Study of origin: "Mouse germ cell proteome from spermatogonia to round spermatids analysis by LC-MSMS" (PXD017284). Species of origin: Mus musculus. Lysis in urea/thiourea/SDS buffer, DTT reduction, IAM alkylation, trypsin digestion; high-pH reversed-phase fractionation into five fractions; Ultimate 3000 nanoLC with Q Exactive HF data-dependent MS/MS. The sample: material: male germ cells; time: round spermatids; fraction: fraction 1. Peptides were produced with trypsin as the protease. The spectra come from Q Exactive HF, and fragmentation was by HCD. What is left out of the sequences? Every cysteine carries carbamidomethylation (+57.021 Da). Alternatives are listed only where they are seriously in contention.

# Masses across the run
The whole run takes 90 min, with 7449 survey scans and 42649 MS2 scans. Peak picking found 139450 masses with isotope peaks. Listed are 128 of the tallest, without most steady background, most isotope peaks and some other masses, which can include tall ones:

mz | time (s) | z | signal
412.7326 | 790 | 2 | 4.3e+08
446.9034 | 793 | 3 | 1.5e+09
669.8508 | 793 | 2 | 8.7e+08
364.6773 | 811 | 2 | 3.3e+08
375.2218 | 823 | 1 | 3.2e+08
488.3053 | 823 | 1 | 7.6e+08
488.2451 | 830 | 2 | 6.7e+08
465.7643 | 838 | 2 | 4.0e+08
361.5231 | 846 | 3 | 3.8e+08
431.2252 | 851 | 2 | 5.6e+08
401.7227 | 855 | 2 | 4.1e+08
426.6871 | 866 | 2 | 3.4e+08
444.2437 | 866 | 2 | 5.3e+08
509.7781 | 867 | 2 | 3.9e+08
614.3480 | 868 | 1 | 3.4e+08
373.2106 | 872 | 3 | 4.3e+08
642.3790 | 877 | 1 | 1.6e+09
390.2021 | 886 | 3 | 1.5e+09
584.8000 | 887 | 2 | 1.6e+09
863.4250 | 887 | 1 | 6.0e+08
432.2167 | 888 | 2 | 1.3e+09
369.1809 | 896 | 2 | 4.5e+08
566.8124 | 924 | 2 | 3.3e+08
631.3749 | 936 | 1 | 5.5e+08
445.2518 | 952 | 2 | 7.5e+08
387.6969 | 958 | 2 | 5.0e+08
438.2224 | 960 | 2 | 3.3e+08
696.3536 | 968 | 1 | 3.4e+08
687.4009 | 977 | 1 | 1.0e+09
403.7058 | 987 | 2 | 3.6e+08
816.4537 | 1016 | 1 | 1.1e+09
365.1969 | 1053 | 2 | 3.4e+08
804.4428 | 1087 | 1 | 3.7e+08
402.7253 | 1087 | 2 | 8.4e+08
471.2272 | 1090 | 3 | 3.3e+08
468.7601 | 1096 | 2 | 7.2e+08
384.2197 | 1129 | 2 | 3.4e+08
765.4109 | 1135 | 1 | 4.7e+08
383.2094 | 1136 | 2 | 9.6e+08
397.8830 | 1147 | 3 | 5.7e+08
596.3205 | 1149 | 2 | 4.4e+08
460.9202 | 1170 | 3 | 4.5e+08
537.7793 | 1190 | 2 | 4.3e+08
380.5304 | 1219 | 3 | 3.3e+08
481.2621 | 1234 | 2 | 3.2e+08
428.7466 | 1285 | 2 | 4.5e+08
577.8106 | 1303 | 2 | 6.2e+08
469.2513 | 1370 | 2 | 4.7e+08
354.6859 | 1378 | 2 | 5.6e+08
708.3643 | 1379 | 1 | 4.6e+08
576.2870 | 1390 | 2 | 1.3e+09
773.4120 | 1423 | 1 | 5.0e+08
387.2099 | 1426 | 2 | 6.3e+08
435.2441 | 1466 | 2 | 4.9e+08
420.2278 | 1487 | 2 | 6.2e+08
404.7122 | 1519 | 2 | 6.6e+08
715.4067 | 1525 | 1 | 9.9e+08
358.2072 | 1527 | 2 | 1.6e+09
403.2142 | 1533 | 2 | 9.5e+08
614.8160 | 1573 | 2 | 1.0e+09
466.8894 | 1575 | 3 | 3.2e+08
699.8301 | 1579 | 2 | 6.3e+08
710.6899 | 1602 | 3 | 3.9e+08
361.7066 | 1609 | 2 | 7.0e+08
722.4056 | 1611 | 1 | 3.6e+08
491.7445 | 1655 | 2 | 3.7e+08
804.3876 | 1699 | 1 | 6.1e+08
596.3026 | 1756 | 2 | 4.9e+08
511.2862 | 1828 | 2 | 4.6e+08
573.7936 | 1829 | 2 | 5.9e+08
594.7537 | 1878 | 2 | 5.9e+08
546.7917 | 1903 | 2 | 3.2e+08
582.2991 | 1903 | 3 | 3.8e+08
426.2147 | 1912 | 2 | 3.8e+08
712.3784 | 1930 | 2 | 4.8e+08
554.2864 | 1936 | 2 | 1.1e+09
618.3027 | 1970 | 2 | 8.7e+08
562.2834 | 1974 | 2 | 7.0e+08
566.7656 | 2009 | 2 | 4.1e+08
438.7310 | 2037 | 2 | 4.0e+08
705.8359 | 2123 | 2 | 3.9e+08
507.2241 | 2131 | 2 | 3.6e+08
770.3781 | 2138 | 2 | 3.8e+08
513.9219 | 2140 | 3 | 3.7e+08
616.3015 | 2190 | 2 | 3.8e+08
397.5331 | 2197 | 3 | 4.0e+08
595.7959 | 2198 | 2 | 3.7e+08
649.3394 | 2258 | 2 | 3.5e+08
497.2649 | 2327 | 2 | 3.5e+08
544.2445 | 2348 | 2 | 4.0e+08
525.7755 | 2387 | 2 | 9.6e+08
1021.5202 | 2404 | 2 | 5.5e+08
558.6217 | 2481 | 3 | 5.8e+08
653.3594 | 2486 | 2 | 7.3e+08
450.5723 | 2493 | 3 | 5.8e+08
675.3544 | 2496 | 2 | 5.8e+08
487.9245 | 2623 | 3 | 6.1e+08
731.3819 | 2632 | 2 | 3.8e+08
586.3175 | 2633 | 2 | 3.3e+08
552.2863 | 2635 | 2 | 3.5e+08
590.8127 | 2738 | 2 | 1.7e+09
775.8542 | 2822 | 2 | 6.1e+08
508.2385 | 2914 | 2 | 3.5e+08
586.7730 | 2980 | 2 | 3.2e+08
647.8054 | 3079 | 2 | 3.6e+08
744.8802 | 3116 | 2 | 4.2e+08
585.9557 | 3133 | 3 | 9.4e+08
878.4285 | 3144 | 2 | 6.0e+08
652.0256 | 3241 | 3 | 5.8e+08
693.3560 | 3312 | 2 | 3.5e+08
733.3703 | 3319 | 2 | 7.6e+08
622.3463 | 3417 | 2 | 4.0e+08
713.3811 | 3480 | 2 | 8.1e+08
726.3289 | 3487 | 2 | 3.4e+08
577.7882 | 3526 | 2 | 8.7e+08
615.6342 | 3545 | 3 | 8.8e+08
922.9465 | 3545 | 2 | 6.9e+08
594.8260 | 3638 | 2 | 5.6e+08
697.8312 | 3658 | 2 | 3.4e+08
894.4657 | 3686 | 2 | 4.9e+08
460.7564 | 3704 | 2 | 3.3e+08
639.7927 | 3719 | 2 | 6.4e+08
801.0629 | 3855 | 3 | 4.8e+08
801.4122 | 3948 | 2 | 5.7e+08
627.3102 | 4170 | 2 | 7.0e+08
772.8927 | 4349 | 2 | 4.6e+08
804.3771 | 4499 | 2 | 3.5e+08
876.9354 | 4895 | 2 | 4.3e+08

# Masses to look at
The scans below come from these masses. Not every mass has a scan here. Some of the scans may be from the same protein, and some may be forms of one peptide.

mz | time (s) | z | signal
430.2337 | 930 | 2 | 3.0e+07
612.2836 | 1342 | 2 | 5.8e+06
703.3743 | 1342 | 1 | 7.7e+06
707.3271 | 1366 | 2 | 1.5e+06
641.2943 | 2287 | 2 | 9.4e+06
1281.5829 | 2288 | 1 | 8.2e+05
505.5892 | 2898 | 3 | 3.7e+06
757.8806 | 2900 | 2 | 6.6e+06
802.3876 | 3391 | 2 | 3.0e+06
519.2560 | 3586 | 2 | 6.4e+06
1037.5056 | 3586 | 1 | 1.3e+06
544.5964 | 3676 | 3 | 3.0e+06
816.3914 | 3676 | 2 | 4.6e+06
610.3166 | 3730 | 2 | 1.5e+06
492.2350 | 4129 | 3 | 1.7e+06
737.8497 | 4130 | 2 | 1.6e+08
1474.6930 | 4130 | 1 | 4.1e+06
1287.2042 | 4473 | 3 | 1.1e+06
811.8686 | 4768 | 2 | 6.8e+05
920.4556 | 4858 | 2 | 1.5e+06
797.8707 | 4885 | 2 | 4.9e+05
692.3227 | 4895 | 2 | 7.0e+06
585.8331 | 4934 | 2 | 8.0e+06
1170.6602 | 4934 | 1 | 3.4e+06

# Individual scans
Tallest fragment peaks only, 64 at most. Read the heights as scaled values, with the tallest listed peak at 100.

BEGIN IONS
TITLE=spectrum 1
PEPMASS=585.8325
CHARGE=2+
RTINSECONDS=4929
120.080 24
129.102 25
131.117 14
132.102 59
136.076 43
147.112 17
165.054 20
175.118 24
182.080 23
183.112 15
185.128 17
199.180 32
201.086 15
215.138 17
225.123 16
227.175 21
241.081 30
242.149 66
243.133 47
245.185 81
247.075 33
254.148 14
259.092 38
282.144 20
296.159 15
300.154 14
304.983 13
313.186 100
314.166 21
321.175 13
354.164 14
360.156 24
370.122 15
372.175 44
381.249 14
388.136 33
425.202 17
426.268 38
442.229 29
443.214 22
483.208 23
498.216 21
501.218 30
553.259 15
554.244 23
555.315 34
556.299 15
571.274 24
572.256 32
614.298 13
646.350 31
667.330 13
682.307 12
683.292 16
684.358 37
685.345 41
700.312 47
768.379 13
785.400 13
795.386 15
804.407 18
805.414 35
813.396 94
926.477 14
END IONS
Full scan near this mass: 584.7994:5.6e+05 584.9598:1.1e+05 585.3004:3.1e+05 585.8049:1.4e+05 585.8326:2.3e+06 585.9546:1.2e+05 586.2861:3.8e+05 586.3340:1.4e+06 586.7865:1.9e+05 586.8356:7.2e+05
Interpretation: IQALEEELLL [secure, 99%]
From: Mitochondrial sheath formation-associated protein (Misfa, Q8C5Y2)
Fragment annotation: 132.102 y1 | 245.185 y2 | 242.149 b2 | 313.186 b3 | 426.268 b4 | 555.315 b5 | 684.358 b6 | 813.396 b7 | 926.477 b8 | 227.175 y2-H2O | 225.123 b2-NH3 | 296.159 b3-NH3 | 667.330 b6-NH3 | 795.386 b7-H2O | 785.400 a7 | 354.164 internal LEE-H2O | 370.122 internal EEE-H2O | 372.175 internal LEE | 388.136 internal EEE | 442.229 internal QALE | 443.214 internal ALEE | 501.218 internal LEEE

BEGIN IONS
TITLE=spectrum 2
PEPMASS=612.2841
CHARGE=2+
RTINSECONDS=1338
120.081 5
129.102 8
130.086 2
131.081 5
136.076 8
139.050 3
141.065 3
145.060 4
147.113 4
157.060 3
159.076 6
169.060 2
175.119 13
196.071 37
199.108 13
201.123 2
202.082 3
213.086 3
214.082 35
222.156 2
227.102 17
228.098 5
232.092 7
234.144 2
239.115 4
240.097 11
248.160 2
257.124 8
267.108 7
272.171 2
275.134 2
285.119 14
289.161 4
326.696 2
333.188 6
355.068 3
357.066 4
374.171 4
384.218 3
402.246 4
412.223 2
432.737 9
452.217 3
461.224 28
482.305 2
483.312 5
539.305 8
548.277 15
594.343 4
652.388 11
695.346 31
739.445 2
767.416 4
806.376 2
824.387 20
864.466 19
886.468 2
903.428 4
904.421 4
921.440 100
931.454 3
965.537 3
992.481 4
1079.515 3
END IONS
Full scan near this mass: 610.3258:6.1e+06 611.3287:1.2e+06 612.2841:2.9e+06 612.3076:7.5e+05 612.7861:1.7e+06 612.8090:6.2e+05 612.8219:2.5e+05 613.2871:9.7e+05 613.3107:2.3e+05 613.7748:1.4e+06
Interpretation: GSSAPEFSQGTR [secure, 99%]
From: EF-hand calcium-binding domain-containing protein 6 (Efcab6, Q6P1E8)
Fragment annotation: 175.119 y1 | 333.188 y3 | 548.277 y5 | 695.346 y6 | 824.387 y7 | 921.440 y8 | 461.224 y8²⁺ | 992.481 y9 | 1079.515 y10 | 145.060 b2 | 232.092 b3 | 806.376 y7-H2O | 903.428 y8-H2O | 904.421 y8-NH3 | 452.217 y8-H2O²⁺ | 214.082 b3-H2O | 285.119 b4-H2O | 131.081 internal SA-CO | 141.065 internal SA-H2O | 159.076 internal SA | 199.108 internal PE-CO | 227.102 internal PE | 374.171 internal PEF | 120.081 Imm-F

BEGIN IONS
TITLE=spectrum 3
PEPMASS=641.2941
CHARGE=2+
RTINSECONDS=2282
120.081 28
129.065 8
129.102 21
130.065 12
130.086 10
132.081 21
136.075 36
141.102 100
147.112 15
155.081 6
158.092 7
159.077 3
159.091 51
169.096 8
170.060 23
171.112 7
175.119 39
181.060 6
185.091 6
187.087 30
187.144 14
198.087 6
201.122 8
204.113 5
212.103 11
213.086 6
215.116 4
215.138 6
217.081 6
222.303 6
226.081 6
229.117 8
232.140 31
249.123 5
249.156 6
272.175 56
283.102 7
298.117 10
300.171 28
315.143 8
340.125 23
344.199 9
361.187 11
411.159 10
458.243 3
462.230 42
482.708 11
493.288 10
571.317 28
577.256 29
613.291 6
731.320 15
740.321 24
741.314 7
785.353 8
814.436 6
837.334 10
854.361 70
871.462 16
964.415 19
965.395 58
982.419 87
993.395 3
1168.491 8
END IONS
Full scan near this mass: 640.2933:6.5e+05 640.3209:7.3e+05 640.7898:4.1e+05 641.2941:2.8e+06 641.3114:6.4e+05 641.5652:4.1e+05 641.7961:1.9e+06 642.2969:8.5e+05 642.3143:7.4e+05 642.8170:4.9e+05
Interpretation: LWQNYDTEGR [secure, 99%]
From: EF-hand calcium-binding domain-containing protein 6 (Efcab6, Q6P1E8)
Fragment annotation: 175.119 y1 | 232.140 y2 | 462.230 y4 | 577.256 y5 | 740.321 y6 | 854.361 y7 | 982.419 y8 | 1168.491 y9 | 300.171 b2 | 158.092 y1-NH3 | 215.116 y2-NH3 | 837.334 y7-NH3 | 964.415 y8-H2O | 965.395 y8-NH3 | 482.708 y8-H2O²⁺ | 272.175 a2 | 217.081 internal DT | 315.143 internal WQ | 136.075 Imm-Y | 159.091 Imm-W

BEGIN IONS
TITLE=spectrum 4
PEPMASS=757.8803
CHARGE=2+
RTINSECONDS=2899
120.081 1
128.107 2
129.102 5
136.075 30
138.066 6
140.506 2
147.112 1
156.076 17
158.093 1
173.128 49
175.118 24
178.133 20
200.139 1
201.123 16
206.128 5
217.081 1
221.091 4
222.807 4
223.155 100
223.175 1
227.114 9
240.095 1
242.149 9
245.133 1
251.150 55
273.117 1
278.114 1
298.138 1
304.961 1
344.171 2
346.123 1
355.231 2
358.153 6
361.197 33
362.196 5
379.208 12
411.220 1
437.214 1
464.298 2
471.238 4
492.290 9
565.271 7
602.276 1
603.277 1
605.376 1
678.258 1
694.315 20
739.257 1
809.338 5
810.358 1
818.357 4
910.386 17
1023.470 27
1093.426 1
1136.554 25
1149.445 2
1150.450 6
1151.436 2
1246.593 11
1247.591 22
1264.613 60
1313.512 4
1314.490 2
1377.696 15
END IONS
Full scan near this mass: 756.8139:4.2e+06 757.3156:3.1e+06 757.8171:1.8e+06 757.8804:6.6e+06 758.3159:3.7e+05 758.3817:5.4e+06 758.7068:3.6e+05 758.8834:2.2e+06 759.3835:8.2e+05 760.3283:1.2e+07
Interpretation: HIQILTDEQFDR [secure, 99%]
From: EF-hand calcium-binding domain-containing protein 6 (Efcab6, Q6P1E8)
Fragment annotation: 175.118 y1 | 437.214 y3 | 565.271 y4 | 694.315 y5 | 809.338 y6 | 910.386 y7 | 1023.470 y8 | 1136.554 y9 | 1264.613 y10 | 1377.696 y11 | 251.150 b2 | 379.208 b3 | 492.290 b4 | 605.376 b5 | 158.093 y1-NH3 | 273.117 y2-NH3 | 1246.593 y10-H2O | 1247.591 y10-NH3 | 361.197 b3-H2O | 223.155 a2 | 464.298 a4 | 217.081 internal TD | 242.149 internal IQ | 346.123 internal TDE | 355.231 internal IQI | 120.081 Imm-F

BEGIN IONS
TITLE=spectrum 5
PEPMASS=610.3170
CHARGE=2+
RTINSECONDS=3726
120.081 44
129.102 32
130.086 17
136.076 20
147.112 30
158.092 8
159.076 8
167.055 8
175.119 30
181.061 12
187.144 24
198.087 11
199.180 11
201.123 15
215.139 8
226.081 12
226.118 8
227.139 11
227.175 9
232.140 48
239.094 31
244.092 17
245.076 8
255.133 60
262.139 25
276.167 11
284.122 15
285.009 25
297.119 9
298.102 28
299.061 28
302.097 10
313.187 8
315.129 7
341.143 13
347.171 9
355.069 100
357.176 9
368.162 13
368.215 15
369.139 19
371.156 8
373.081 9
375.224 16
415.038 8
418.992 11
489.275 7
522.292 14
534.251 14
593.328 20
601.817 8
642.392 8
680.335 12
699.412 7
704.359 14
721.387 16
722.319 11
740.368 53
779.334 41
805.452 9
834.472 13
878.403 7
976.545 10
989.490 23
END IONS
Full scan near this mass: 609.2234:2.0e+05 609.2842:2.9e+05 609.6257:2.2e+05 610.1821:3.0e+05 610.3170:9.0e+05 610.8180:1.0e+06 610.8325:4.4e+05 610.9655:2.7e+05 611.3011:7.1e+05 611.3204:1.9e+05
Interpretation: QDAAIQAFLDK [secure, 99%]
From: IQ motif and ubiquitin-like domain-containing protein (Iqub, Q8CDK3)
Fragment annotation: 147.112 y1 | 262.139 y2 | 375.224 y3 | 522.292 y4 | 593.328 y5 | 721.387 y6 | 834.472 y7 | 976.545 y9 | 244.092 b2 | 315.129 b3 | 129.102 y1-H2O | 130.086 y1-NH3 | 704.359 y6-NH3 | 226.081 b2-H2O | 297.119 b3-H2O | 298.102 b3-NH3 | 369.139 b4-NH3 | 680.335 b7-H2O | 313.187 internal AIQ | 347.171 internal QAF | 120.081 Imm-F

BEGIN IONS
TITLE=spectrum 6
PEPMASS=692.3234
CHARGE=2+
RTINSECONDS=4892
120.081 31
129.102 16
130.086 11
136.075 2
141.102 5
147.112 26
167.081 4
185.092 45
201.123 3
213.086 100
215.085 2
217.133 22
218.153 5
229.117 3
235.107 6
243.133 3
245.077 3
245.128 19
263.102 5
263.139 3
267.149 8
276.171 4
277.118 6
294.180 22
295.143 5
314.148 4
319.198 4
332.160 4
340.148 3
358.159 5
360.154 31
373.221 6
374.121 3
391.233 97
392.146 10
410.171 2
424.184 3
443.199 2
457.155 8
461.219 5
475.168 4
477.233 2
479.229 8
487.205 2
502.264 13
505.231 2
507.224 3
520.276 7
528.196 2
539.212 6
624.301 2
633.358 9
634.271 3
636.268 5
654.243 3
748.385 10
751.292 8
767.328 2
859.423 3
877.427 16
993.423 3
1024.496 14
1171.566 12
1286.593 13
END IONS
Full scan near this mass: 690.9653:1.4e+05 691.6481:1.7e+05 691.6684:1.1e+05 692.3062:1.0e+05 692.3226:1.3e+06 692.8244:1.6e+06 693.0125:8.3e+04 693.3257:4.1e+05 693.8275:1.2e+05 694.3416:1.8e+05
Interpretation: PDFFEDLEPFK [secure, 99%]
From: Calnexin (Canx, P35564)
Fragment annotation: 147.112 y1 | 294.180 y2 | 391.233 y3 | 520.276 y4 | 633.358 y5 | 748.385 y6 | 877.427 y7 | 1024.496 y8 | 1171.566 y9 | 1286.593 y10 | 213.086 b2 | 360.154 b3 | 507.224 b4 | 636.268 b5 | 751.292 b6 | 993.423 b8 | 129.102 y1-H2O | 130.086 y1-NH3 | 276.171 y2-H2O | 373.221 y3-H2O | 502.264 y4-H2O | 859.423 y7-H2O | 185.092 a2 | 332.160 a3 | 479.229 a4 | 201.123 internal DL-CO | 217.133 internal PF-CO | 229.117 internal DL | 235.107 internal DF-CO | 243.133 internal LE | 245.077 internal ED | 245.128 internal PF | 263.102 internal DF | 267.149 internal FF-CO | 277.118 internal FE | 295.143 internal FF | 340.148 internal EDL-H2O | 358.159 internal EDL | 392.146 internal FED | 410.171 internal DFF | 424.184 internal FFE | 487.205 internal EDLE | 505.231 internal FEDL | 539.212 internal DFFE | 120.081 Imm-F

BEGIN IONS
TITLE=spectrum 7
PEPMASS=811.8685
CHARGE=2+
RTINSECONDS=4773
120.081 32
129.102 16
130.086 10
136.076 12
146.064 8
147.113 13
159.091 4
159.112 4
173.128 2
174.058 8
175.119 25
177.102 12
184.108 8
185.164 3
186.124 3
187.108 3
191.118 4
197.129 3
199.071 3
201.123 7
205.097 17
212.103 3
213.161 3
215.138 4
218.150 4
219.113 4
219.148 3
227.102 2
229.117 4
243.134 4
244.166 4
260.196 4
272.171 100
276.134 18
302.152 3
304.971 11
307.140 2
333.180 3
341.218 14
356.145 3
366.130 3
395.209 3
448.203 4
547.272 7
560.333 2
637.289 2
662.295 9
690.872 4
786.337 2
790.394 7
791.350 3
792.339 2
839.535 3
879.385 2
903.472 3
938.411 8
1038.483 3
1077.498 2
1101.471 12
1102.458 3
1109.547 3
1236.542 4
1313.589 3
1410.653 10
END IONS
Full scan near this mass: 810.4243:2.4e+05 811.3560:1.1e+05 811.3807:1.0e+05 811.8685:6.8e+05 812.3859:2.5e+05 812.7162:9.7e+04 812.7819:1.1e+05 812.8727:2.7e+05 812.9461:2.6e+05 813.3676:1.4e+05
Interpretation: GFAFVYFEN[Deamidated]VDDAK [secure, 99%]
From: Transformer-2 protein homolog beta (Tra2b, P62996)
Fragment annotation: 147.113 y1 | 218.150 y2 | 333.180 y3 | 448.203 y4 | 547.272 y5 | 662.295 y6 | 938.411 y8 | 1101.471 y9 | 205.097 b2 | 276.134 b3 | 129.102 y1-H2O | 130.086 y1-NH3 | 201.123 y2-NH3 | 177.102 a2 | 120.081 Imm-F | 136.076 Imm-Y

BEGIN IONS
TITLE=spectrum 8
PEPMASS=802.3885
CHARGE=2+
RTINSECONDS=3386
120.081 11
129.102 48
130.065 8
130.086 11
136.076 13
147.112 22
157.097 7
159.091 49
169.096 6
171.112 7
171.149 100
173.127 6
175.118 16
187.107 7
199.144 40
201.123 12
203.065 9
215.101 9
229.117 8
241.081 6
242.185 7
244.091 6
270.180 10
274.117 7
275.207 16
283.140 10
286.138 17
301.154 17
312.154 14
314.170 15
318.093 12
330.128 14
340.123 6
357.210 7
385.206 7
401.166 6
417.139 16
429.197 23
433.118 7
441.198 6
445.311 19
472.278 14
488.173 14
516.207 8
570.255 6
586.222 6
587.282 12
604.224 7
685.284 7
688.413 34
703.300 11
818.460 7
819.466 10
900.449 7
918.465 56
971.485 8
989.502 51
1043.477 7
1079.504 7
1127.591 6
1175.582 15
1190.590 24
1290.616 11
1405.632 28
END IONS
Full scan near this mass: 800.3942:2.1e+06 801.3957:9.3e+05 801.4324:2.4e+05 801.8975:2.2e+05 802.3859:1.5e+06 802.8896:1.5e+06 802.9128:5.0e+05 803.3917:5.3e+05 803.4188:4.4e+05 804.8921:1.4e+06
Interpretation: VVDDWAN[Deamidated]DGWGLKK [probable, 95%]
From: Calnexin (Canx, P35564)
Fragment annotation: 147.112 y1 | 275.207 y2 | 445.311 y4 | 688.413 y6 | 918.465 y8 | 989.502 y9 | 1175.582 y10 | 1290.616 y11 | 1405.632 y12 | 199.144 b2 | 314.170 b3 | 429.197 b4 | 129.102 y1-H2O | 130.086 y1-NH3 | 900.449 y8-H2O | 971.485 y9-H2O | 171.149 a2 | 171.112 internal GL | 187.107 internal VD-CO | 215.101 internal VD | 242.185 internal LK | 330.128 internal VDD | 417.139 internal DDW | 488.173 internal DDWA | 516.207 internal VDDW | 159.091 Imm-W

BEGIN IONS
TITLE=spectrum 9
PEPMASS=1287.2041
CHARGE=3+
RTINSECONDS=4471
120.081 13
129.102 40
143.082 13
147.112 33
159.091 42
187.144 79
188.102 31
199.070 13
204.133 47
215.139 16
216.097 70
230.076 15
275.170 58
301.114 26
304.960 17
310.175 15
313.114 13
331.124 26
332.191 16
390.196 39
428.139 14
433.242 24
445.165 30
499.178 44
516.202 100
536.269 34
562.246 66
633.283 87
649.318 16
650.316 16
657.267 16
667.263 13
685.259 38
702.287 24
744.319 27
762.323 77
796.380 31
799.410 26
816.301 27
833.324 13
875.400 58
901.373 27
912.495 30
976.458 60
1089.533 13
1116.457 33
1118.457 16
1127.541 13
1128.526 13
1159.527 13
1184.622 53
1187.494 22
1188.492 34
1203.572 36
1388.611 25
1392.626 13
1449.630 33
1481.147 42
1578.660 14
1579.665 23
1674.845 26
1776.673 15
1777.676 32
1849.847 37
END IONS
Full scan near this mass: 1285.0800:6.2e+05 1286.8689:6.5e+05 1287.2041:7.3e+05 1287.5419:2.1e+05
Interpretation: NTDNAWMETEAVNYHDETGETMDNLTLEAGDDAGK via the M+2 peak [secure, 99%]
From: ADP-ribose pyrophosphatase, mitochondrial (Nudt9, Q8BVU5)
Fragment annotation: 147.112 y1 | 204.133 y2 | 275.170 y3 | 390.196 y4 | 562.246 y6 | 633.283 y7 | 762.323 y8 | 875.400 y9 | 976.458 y10 | 1089.533 y11 | 1203.572 y12 | 1578.660 y29²⁺ | 216.097 b2 | 331.124 b3 | 445.165 b4 | 516.202 b5 | 702.287 b6 | 833.324 b7 | 129.102 y1-H2O | 744.319 y8-H2O | 536.269 y11-H2O²⁺ | 199.070 b2-NH3 | 313.114 b3-H2O | 428.139 b4-NH3 | 499.178 b5-NH3 | 685.259 b6-NH3 | 816.301 b7-NH3 | 188.102 a2 | 187.144 internal LT-CO | 215.139 internal LT | 230.076 internal DN | 301.114 internal DNA | 159.091 Imm-W

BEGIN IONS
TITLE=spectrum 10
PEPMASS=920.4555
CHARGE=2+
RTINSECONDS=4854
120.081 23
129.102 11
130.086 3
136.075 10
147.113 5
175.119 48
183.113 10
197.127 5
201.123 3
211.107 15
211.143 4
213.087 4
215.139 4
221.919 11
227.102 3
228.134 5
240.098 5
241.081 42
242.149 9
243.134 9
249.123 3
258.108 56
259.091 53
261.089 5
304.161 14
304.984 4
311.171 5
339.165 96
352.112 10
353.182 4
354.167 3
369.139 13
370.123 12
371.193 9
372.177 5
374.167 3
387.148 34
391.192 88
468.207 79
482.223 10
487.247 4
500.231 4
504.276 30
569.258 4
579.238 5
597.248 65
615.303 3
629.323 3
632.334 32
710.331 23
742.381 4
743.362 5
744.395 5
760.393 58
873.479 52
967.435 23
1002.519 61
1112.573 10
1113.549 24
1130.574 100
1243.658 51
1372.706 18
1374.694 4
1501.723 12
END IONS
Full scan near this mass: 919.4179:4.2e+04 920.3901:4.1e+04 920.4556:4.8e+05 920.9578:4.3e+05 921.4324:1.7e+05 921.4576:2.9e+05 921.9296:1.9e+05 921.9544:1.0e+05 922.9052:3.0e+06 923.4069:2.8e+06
Interpretation: [Gln->pyro-Glu]-QVQEEIQELQQISER [secure, 99%]
From: EF-hand calcium-binding domain-containing protein 6 (Efcab6, Q6P1E8)
Fragment annotation: 175.119 y1 | 304.161 y2 | 391.192 y3 | 504.276 y4 | 632.334 y5 | 760.393 y6 | 873.479 y7 | 1002.519 y8 | 1130.574 y9 | 1243.658 y10 | 1372.706 y11 | 211.107 b2 | 339.165 b3 | 468.207 b4 | 597.248 b5 | 710.331 b6 | 967.435 b8 | 374.167 y3-NH3 | 487.247 y4-NH3 | 615.303 y5-NH3 | 742.381 y6-H2O | 743.362 y6-NH3 | 1112.573 y9-H2O | 1113.549 y9-NH3 | 579.238 b5-H2O | 183.113 a2 | 311.171 a3 | 569.258 a5 | 201.123 internal IS | 215.139 internal EI-CO | 228.134 internal VQ | 240.098 internal QE-H2O | 241.081 internal EE-H2O | 242.149 internal IQ | 243.134 internal EI | 258.108 internal QE | 259.091 internal EE | 353.182 internal EIQ-H2O | 354.167 internal EEI-H2O | 369.139 internal QEE-H2O | 371.193 internal EIQ | 372.177 internal EEI | 387.148 internal QEE | 500.231 internal QEEI

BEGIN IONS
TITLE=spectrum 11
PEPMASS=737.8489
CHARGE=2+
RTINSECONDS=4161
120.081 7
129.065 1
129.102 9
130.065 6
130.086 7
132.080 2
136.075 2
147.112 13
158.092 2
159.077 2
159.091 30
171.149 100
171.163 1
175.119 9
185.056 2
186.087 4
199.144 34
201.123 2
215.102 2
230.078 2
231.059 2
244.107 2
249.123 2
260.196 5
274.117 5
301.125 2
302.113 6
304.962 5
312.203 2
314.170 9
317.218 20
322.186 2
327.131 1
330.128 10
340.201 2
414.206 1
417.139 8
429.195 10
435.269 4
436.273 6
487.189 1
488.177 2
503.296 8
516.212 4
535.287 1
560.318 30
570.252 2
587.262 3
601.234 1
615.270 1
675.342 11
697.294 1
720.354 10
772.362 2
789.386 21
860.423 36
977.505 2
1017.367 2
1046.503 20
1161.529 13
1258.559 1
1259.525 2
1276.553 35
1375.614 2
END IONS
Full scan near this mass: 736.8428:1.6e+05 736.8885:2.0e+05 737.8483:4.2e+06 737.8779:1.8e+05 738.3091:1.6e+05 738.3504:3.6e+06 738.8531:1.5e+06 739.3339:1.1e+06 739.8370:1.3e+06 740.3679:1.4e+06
Against scan 8, this peptide measures about 129.08 Da lighter. Recurring here: scan 8's b2, b3, b4 and y1. Shifted by that mass: that scan's y8 to 789.386 (y7 here), y9 to 860.423 (y8 here), y10 to 1046.503 (y9 here), y11 to 1161.529 (y10 here), y12 to 1276.553 (y11 here).
Interpretation: VVDDWANDGWGLK [secure, 99%]
From: Calnexin (Canx, P35564)
Fragment annotation: 147.112 y1 | 260.196 y2 | 317.218 y3 | 503.296 y4 | 560.318 y5 | 675.342 y6 | 789.386 y7 | 860.423 y8 | 1046.503 y9 | 1161.529 y10 | 1276.553 y11 | 1375.614 y12 | 199.144 b2 | 314.170 b3 | 429.195 b4 | 615.270 b5 | 129.102 y1-H2O | 130.086 y1-NH3 | 772.362 y7-NH3 | 1259.525 y11-NH3 | 171.149 a2 | 158.092 internal AN-CO | 186.087 internal AN | 215.102 internal VD | 230.078 internal ND | 231.059 internal DD | 244.107 internal GW | 274.117 internal DW-CO | 302.113 internal DW | 330.128 internal VDD | 417.139 internal DDW | 487.189 internal DWAN | 488.177 internal DDWA | 159.091 Imm-W

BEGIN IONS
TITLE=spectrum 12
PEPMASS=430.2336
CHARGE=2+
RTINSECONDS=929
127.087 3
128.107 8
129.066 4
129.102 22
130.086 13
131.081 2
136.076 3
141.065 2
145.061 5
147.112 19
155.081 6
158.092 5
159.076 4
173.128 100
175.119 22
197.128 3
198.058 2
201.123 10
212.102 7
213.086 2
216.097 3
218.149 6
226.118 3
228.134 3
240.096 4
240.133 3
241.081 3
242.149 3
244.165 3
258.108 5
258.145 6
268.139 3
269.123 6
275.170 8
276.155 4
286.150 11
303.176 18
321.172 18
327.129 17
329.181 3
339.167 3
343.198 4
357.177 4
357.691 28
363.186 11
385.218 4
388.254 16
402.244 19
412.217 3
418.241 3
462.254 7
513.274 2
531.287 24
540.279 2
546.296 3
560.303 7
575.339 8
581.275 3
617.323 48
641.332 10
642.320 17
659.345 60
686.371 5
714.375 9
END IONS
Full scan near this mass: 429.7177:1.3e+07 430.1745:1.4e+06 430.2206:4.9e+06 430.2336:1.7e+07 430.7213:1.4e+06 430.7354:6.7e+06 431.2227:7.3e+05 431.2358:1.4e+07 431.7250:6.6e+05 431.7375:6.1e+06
Interpretation: SIQEVQR [favoured, 80%]
Fragment annotation: 175.119 y1 | 303.176 y2 | 402.244 y3 | 531.287 y4 | 659.345 y5 | 201.123 b2 | 329.181 b3 | 158.092 y1-NH3 | 286.150 y2-NH3 | 385.218 y3-NH3 | 513.274 y4-H2O | 641.332 y5-H2O | 642.320 y5-NH3 | 321.172 y5-H2O²⁺ | 173.128 a2 | 228.134 internal VQ | 240.096 internal QE-H2O | 242.149 internal IQ | 258.108 internal QE | 339.167 internal QEV-H2O | 357.177 internal QEV
Likely interfering peptide: GSPGGDLGAK/2 at m/z 429.72, with 145.061 b2 | 147.112 y1 | 218.149 y2 | 275.170 y3 | 388.254 y4 | 560.303 y6 | 617.323 y7 | 714.375 y8

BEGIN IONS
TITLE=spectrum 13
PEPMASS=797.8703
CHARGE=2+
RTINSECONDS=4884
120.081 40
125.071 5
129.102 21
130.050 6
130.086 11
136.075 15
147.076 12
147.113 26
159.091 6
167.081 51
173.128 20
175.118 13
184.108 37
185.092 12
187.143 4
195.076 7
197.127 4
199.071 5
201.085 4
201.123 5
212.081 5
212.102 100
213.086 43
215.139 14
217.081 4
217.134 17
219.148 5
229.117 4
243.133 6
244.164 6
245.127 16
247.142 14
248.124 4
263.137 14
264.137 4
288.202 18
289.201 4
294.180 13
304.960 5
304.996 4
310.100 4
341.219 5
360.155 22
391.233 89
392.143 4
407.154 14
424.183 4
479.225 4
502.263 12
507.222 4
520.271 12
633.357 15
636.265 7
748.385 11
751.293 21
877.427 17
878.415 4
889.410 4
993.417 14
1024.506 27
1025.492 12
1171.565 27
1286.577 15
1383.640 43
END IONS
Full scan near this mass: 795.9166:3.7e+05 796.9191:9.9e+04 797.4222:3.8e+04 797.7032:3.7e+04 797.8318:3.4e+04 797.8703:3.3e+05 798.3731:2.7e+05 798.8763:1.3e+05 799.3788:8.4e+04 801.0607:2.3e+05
Against scan 6, the neutral mass is about 211.09 Da heavier. The peaks in common include scan 6's y3, y4, y5, y6, y7, y8, y9 and y10. Moved by the same mass: that scan's b2 to 424.183 (b4 here).
Interpretation: PNPDFFEDLEPFK [secure, 99%]
From: Calnexin (Canx, P35564)
Fragment annotation: 147.113 y1 | 294.180 y2 | 391.233 y3 | 520.271 y4 | 633.357 y5 | 748.385 y6 | 877.427 y7 | 1024.506 y8 | 1171.565 y9 | 1286.577 y10 | 1383.640 y11 | 212.102 b2 | 424.183 b4 | 129.102 y1-H2O | 130.086 y1-NH3 | 502.263 y4-H2O | 195.076 b2-NH3 | 407.154 b4-NH3 | 184.108 a2 | 185.092 internal PD-CO | 201.123 internal DL-CO | 213.086 internal PD | 215.139 internal LE-CO | 217.134 internal PF-CO | 229.117 internal DL | 243.133 internal LE | 245.127 internal PF | 360.155 internal PDF | 392.143 internal FED | 507.222 internal PDFF | 636.265 internal PDFFE | 751.293 internal PDFFED | 120.081 Imm-F

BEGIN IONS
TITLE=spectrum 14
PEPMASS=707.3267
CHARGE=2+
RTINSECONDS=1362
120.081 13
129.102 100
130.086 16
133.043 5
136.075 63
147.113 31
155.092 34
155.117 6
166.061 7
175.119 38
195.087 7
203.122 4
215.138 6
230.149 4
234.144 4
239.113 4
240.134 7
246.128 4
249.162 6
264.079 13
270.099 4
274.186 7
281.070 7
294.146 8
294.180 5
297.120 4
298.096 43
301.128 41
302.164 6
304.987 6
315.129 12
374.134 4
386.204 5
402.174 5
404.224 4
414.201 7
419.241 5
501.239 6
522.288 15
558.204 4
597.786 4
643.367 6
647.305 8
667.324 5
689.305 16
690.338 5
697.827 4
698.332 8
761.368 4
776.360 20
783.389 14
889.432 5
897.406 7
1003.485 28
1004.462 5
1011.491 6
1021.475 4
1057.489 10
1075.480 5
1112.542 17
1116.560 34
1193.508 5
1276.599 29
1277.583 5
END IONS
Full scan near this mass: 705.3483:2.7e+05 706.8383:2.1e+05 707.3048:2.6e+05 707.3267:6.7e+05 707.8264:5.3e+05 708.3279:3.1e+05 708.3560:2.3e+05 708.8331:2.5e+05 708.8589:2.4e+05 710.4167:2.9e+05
Interpretation: HCINLENETQR [secure, 99%]
From: IQ motif and ubiquitin-like domain-containing protein (Iqub, Q8CDK3)
Fragment annotation: 175.119 y1 | 404.224 y3 | 647.305 y5 | 776.360 y6 | 889.432 y7 | 1003.485 y8 | 1116.560 y9 | 1276.599 y10 | 298.096 b2 | 270.099 a2 | 698.332 precursor-H2O²⁺ | 133.043 Imm-C(cam)

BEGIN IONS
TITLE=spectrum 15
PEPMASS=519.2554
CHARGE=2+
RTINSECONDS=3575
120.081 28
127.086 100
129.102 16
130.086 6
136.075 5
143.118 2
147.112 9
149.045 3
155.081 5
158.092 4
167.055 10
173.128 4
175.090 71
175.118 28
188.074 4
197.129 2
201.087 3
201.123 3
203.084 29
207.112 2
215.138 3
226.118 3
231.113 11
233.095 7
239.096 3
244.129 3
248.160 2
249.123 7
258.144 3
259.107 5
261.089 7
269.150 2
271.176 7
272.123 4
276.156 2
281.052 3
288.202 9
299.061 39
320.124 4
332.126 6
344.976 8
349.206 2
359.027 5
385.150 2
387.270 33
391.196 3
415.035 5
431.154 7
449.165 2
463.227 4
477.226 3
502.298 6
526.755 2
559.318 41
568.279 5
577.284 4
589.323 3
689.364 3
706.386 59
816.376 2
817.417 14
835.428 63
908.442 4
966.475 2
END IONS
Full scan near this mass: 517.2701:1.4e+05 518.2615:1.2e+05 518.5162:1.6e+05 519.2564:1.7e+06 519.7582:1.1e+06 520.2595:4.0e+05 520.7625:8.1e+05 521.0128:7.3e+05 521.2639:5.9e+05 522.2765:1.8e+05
Interpretation: AMEFGDVLR [secure, 99%]
From: EF-hand calcium-binding domain-containing protein 6 (Efcab6, Q6P1E8)
Fragment annotation: 175.118 y1 | 288.202 y2 | 387.270 y3 | 502.298 y4 | 559.318 y5 | 706.386 y6 | 835.428 y7 | 966.475 y8 | 203.084 b2 | 332.126 b3 | 158.092 y1-NH3 | 271.176 y2-NH3 | 689.364 y6-NH3 | 817.417 y7-H2O | 175.090 a2 | 233.095 internal ME-CO | 261.089 internal ME | 272.123 internal GDV | 320.124 internal FGD | 449.165 internal EFGD | 120.081 Imm-F

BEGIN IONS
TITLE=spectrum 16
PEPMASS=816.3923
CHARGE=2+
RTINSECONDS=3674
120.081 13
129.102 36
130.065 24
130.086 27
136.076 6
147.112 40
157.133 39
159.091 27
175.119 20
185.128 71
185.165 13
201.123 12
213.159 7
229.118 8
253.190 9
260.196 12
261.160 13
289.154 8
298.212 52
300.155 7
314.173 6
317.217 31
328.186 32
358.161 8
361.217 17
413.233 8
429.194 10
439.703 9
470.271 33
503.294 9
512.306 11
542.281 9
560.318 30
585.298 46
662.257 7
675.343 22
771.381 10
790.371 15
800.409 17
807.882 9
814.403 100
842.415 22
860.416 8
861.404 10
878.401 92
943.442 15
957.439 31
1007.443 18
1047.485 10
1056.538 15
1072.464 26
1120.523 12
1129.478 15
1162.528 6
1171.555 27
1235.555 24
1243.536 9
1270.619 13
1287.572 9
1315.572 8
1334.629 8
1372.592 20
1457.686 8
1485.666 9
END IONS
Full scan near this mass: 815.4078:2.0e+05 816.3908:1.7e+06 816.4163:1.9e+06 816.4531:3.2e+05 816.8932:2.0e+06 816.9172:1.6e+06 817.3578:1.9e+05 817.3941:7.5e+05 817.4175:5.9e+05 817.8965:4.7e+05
Compared with scan 11, the neutral mass is about 157.09 Da heavier. Recurring here: scan 11's y1, y2, y3, y4, y5 and y6.
Interpretation: RVVDDWAN[Deamidated]DGWGLK [secure, 99%]
From: Calnexin (Canx, P35564)
Fragment annotation: 147.112 y1 | 260.196 y2 | 317.217 y3 | 503.294 y4 | 560.318 y5 | 675.343 y6 | 790.371 y7 | 861.404 y8 | 1047.485 y9 | 470.271 b4 | 585.298 b5 | 771.381 b6 | 842.415 b7 | 957.439 b8 | 1072.464 b9 | 1129.478 b10 | 1315.572 b11 | 1372.592 b12 | 1485.666 b13 | 129.102 y1-H2O | 130.086 y1-NH3 | 1287.572 a11 | 1457.686 a13 | 807.882 precursor-NH3²⁺ | 314.173 internal VVD | 429.194 internal VVDD | 159.091 Imm-W

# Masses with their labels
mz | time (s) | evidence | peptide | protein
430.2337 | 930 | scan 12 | SIQEVQR (uncertain) | -
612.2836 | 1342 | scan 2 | GSSAPEFSQGTR | Efcab6
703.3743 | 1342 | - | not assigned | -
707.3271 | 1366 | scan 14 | HCINLENETQR | Iqub
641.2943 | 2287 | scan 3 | LWQNYDTEGR | Efcab6
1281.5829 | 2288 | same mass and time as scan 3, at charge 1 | LWQNYDTEGR | Efcab6
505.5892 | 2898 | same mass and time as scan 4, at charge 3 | HIQILTDEQFDR | Efcab6
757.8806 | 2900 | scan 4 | HIQILTDEQFDR | Efcab6
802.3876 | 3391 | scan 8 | VVDDWAN[Deamidated]DGWGLKK | Canx
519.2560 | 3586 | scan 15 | AMEFGDVLR | Efcab6
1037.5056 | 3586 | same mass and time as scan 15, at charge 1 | AMEFGDVLR | Efcab6
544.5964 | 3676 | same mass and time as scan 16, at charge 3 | RVVDDWAN[Deamidated]DGWGLK | Canx
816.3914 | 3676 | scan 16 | RVVDDWAN[Deamidated]DGWGLK | Canx
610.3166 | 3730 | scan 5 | QDAAIQAFLDK | Iqub
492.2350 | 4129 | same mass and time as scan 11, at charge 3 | VVDDWANDGWGLK | Canx
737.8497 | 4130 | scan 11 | VVDDWANDGWGLK | Canx
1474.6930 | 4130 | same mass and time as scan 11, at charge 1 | VVDDWANDGWGLK | Canx
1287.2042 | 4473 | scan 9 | NTDNAWMETEAVNYHDETGETMDNLTLEAGDDAGK via the M+2 peak | Nudt9
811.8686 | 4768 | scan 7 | GFAFVYFEN[Deamidated]VDDAK | Tra2b
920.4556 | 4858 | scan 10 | [Gln->pyro-Glu]-QVQEEIQELQQISER | Efcab6
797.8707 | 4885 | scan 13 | PNPDFFEDLEPFK | Canx
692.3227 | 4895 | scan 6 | PDFFEDLEPFK | Canx
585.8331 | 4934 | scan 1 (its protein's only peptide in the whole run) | IQALEEELLL | Misfa (rests on one peptide)
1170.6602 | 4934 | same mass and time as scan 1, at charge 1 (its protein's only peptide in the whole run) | IQALEEELLL | Misfa (rests on one peptide)

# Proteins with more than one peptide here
- Scans 2, 3, 4, 10 and 15: 5 peptides of EF-hand calcium-binding domain-containing protein 6 (Efcab6, Q6P1E8). These scans cover residues 913-922, 962-976, 1108-1116, 1225-1236 and 1282-1293 of its 1516 residues.
- Scans 5 and 14: 2 peptides of IQ motif and ubiquitin-like domain-containing protein (Iqub, Q8CDK3). These scans cover residues 456-466 and 623-633 of its 788 residues.
- Scans 6, 8, 11, 13 and 16: 5 peptides of Calnexin (Canx, P35564). These scans cover residues 404-416 and 446-460 of its 591 residues.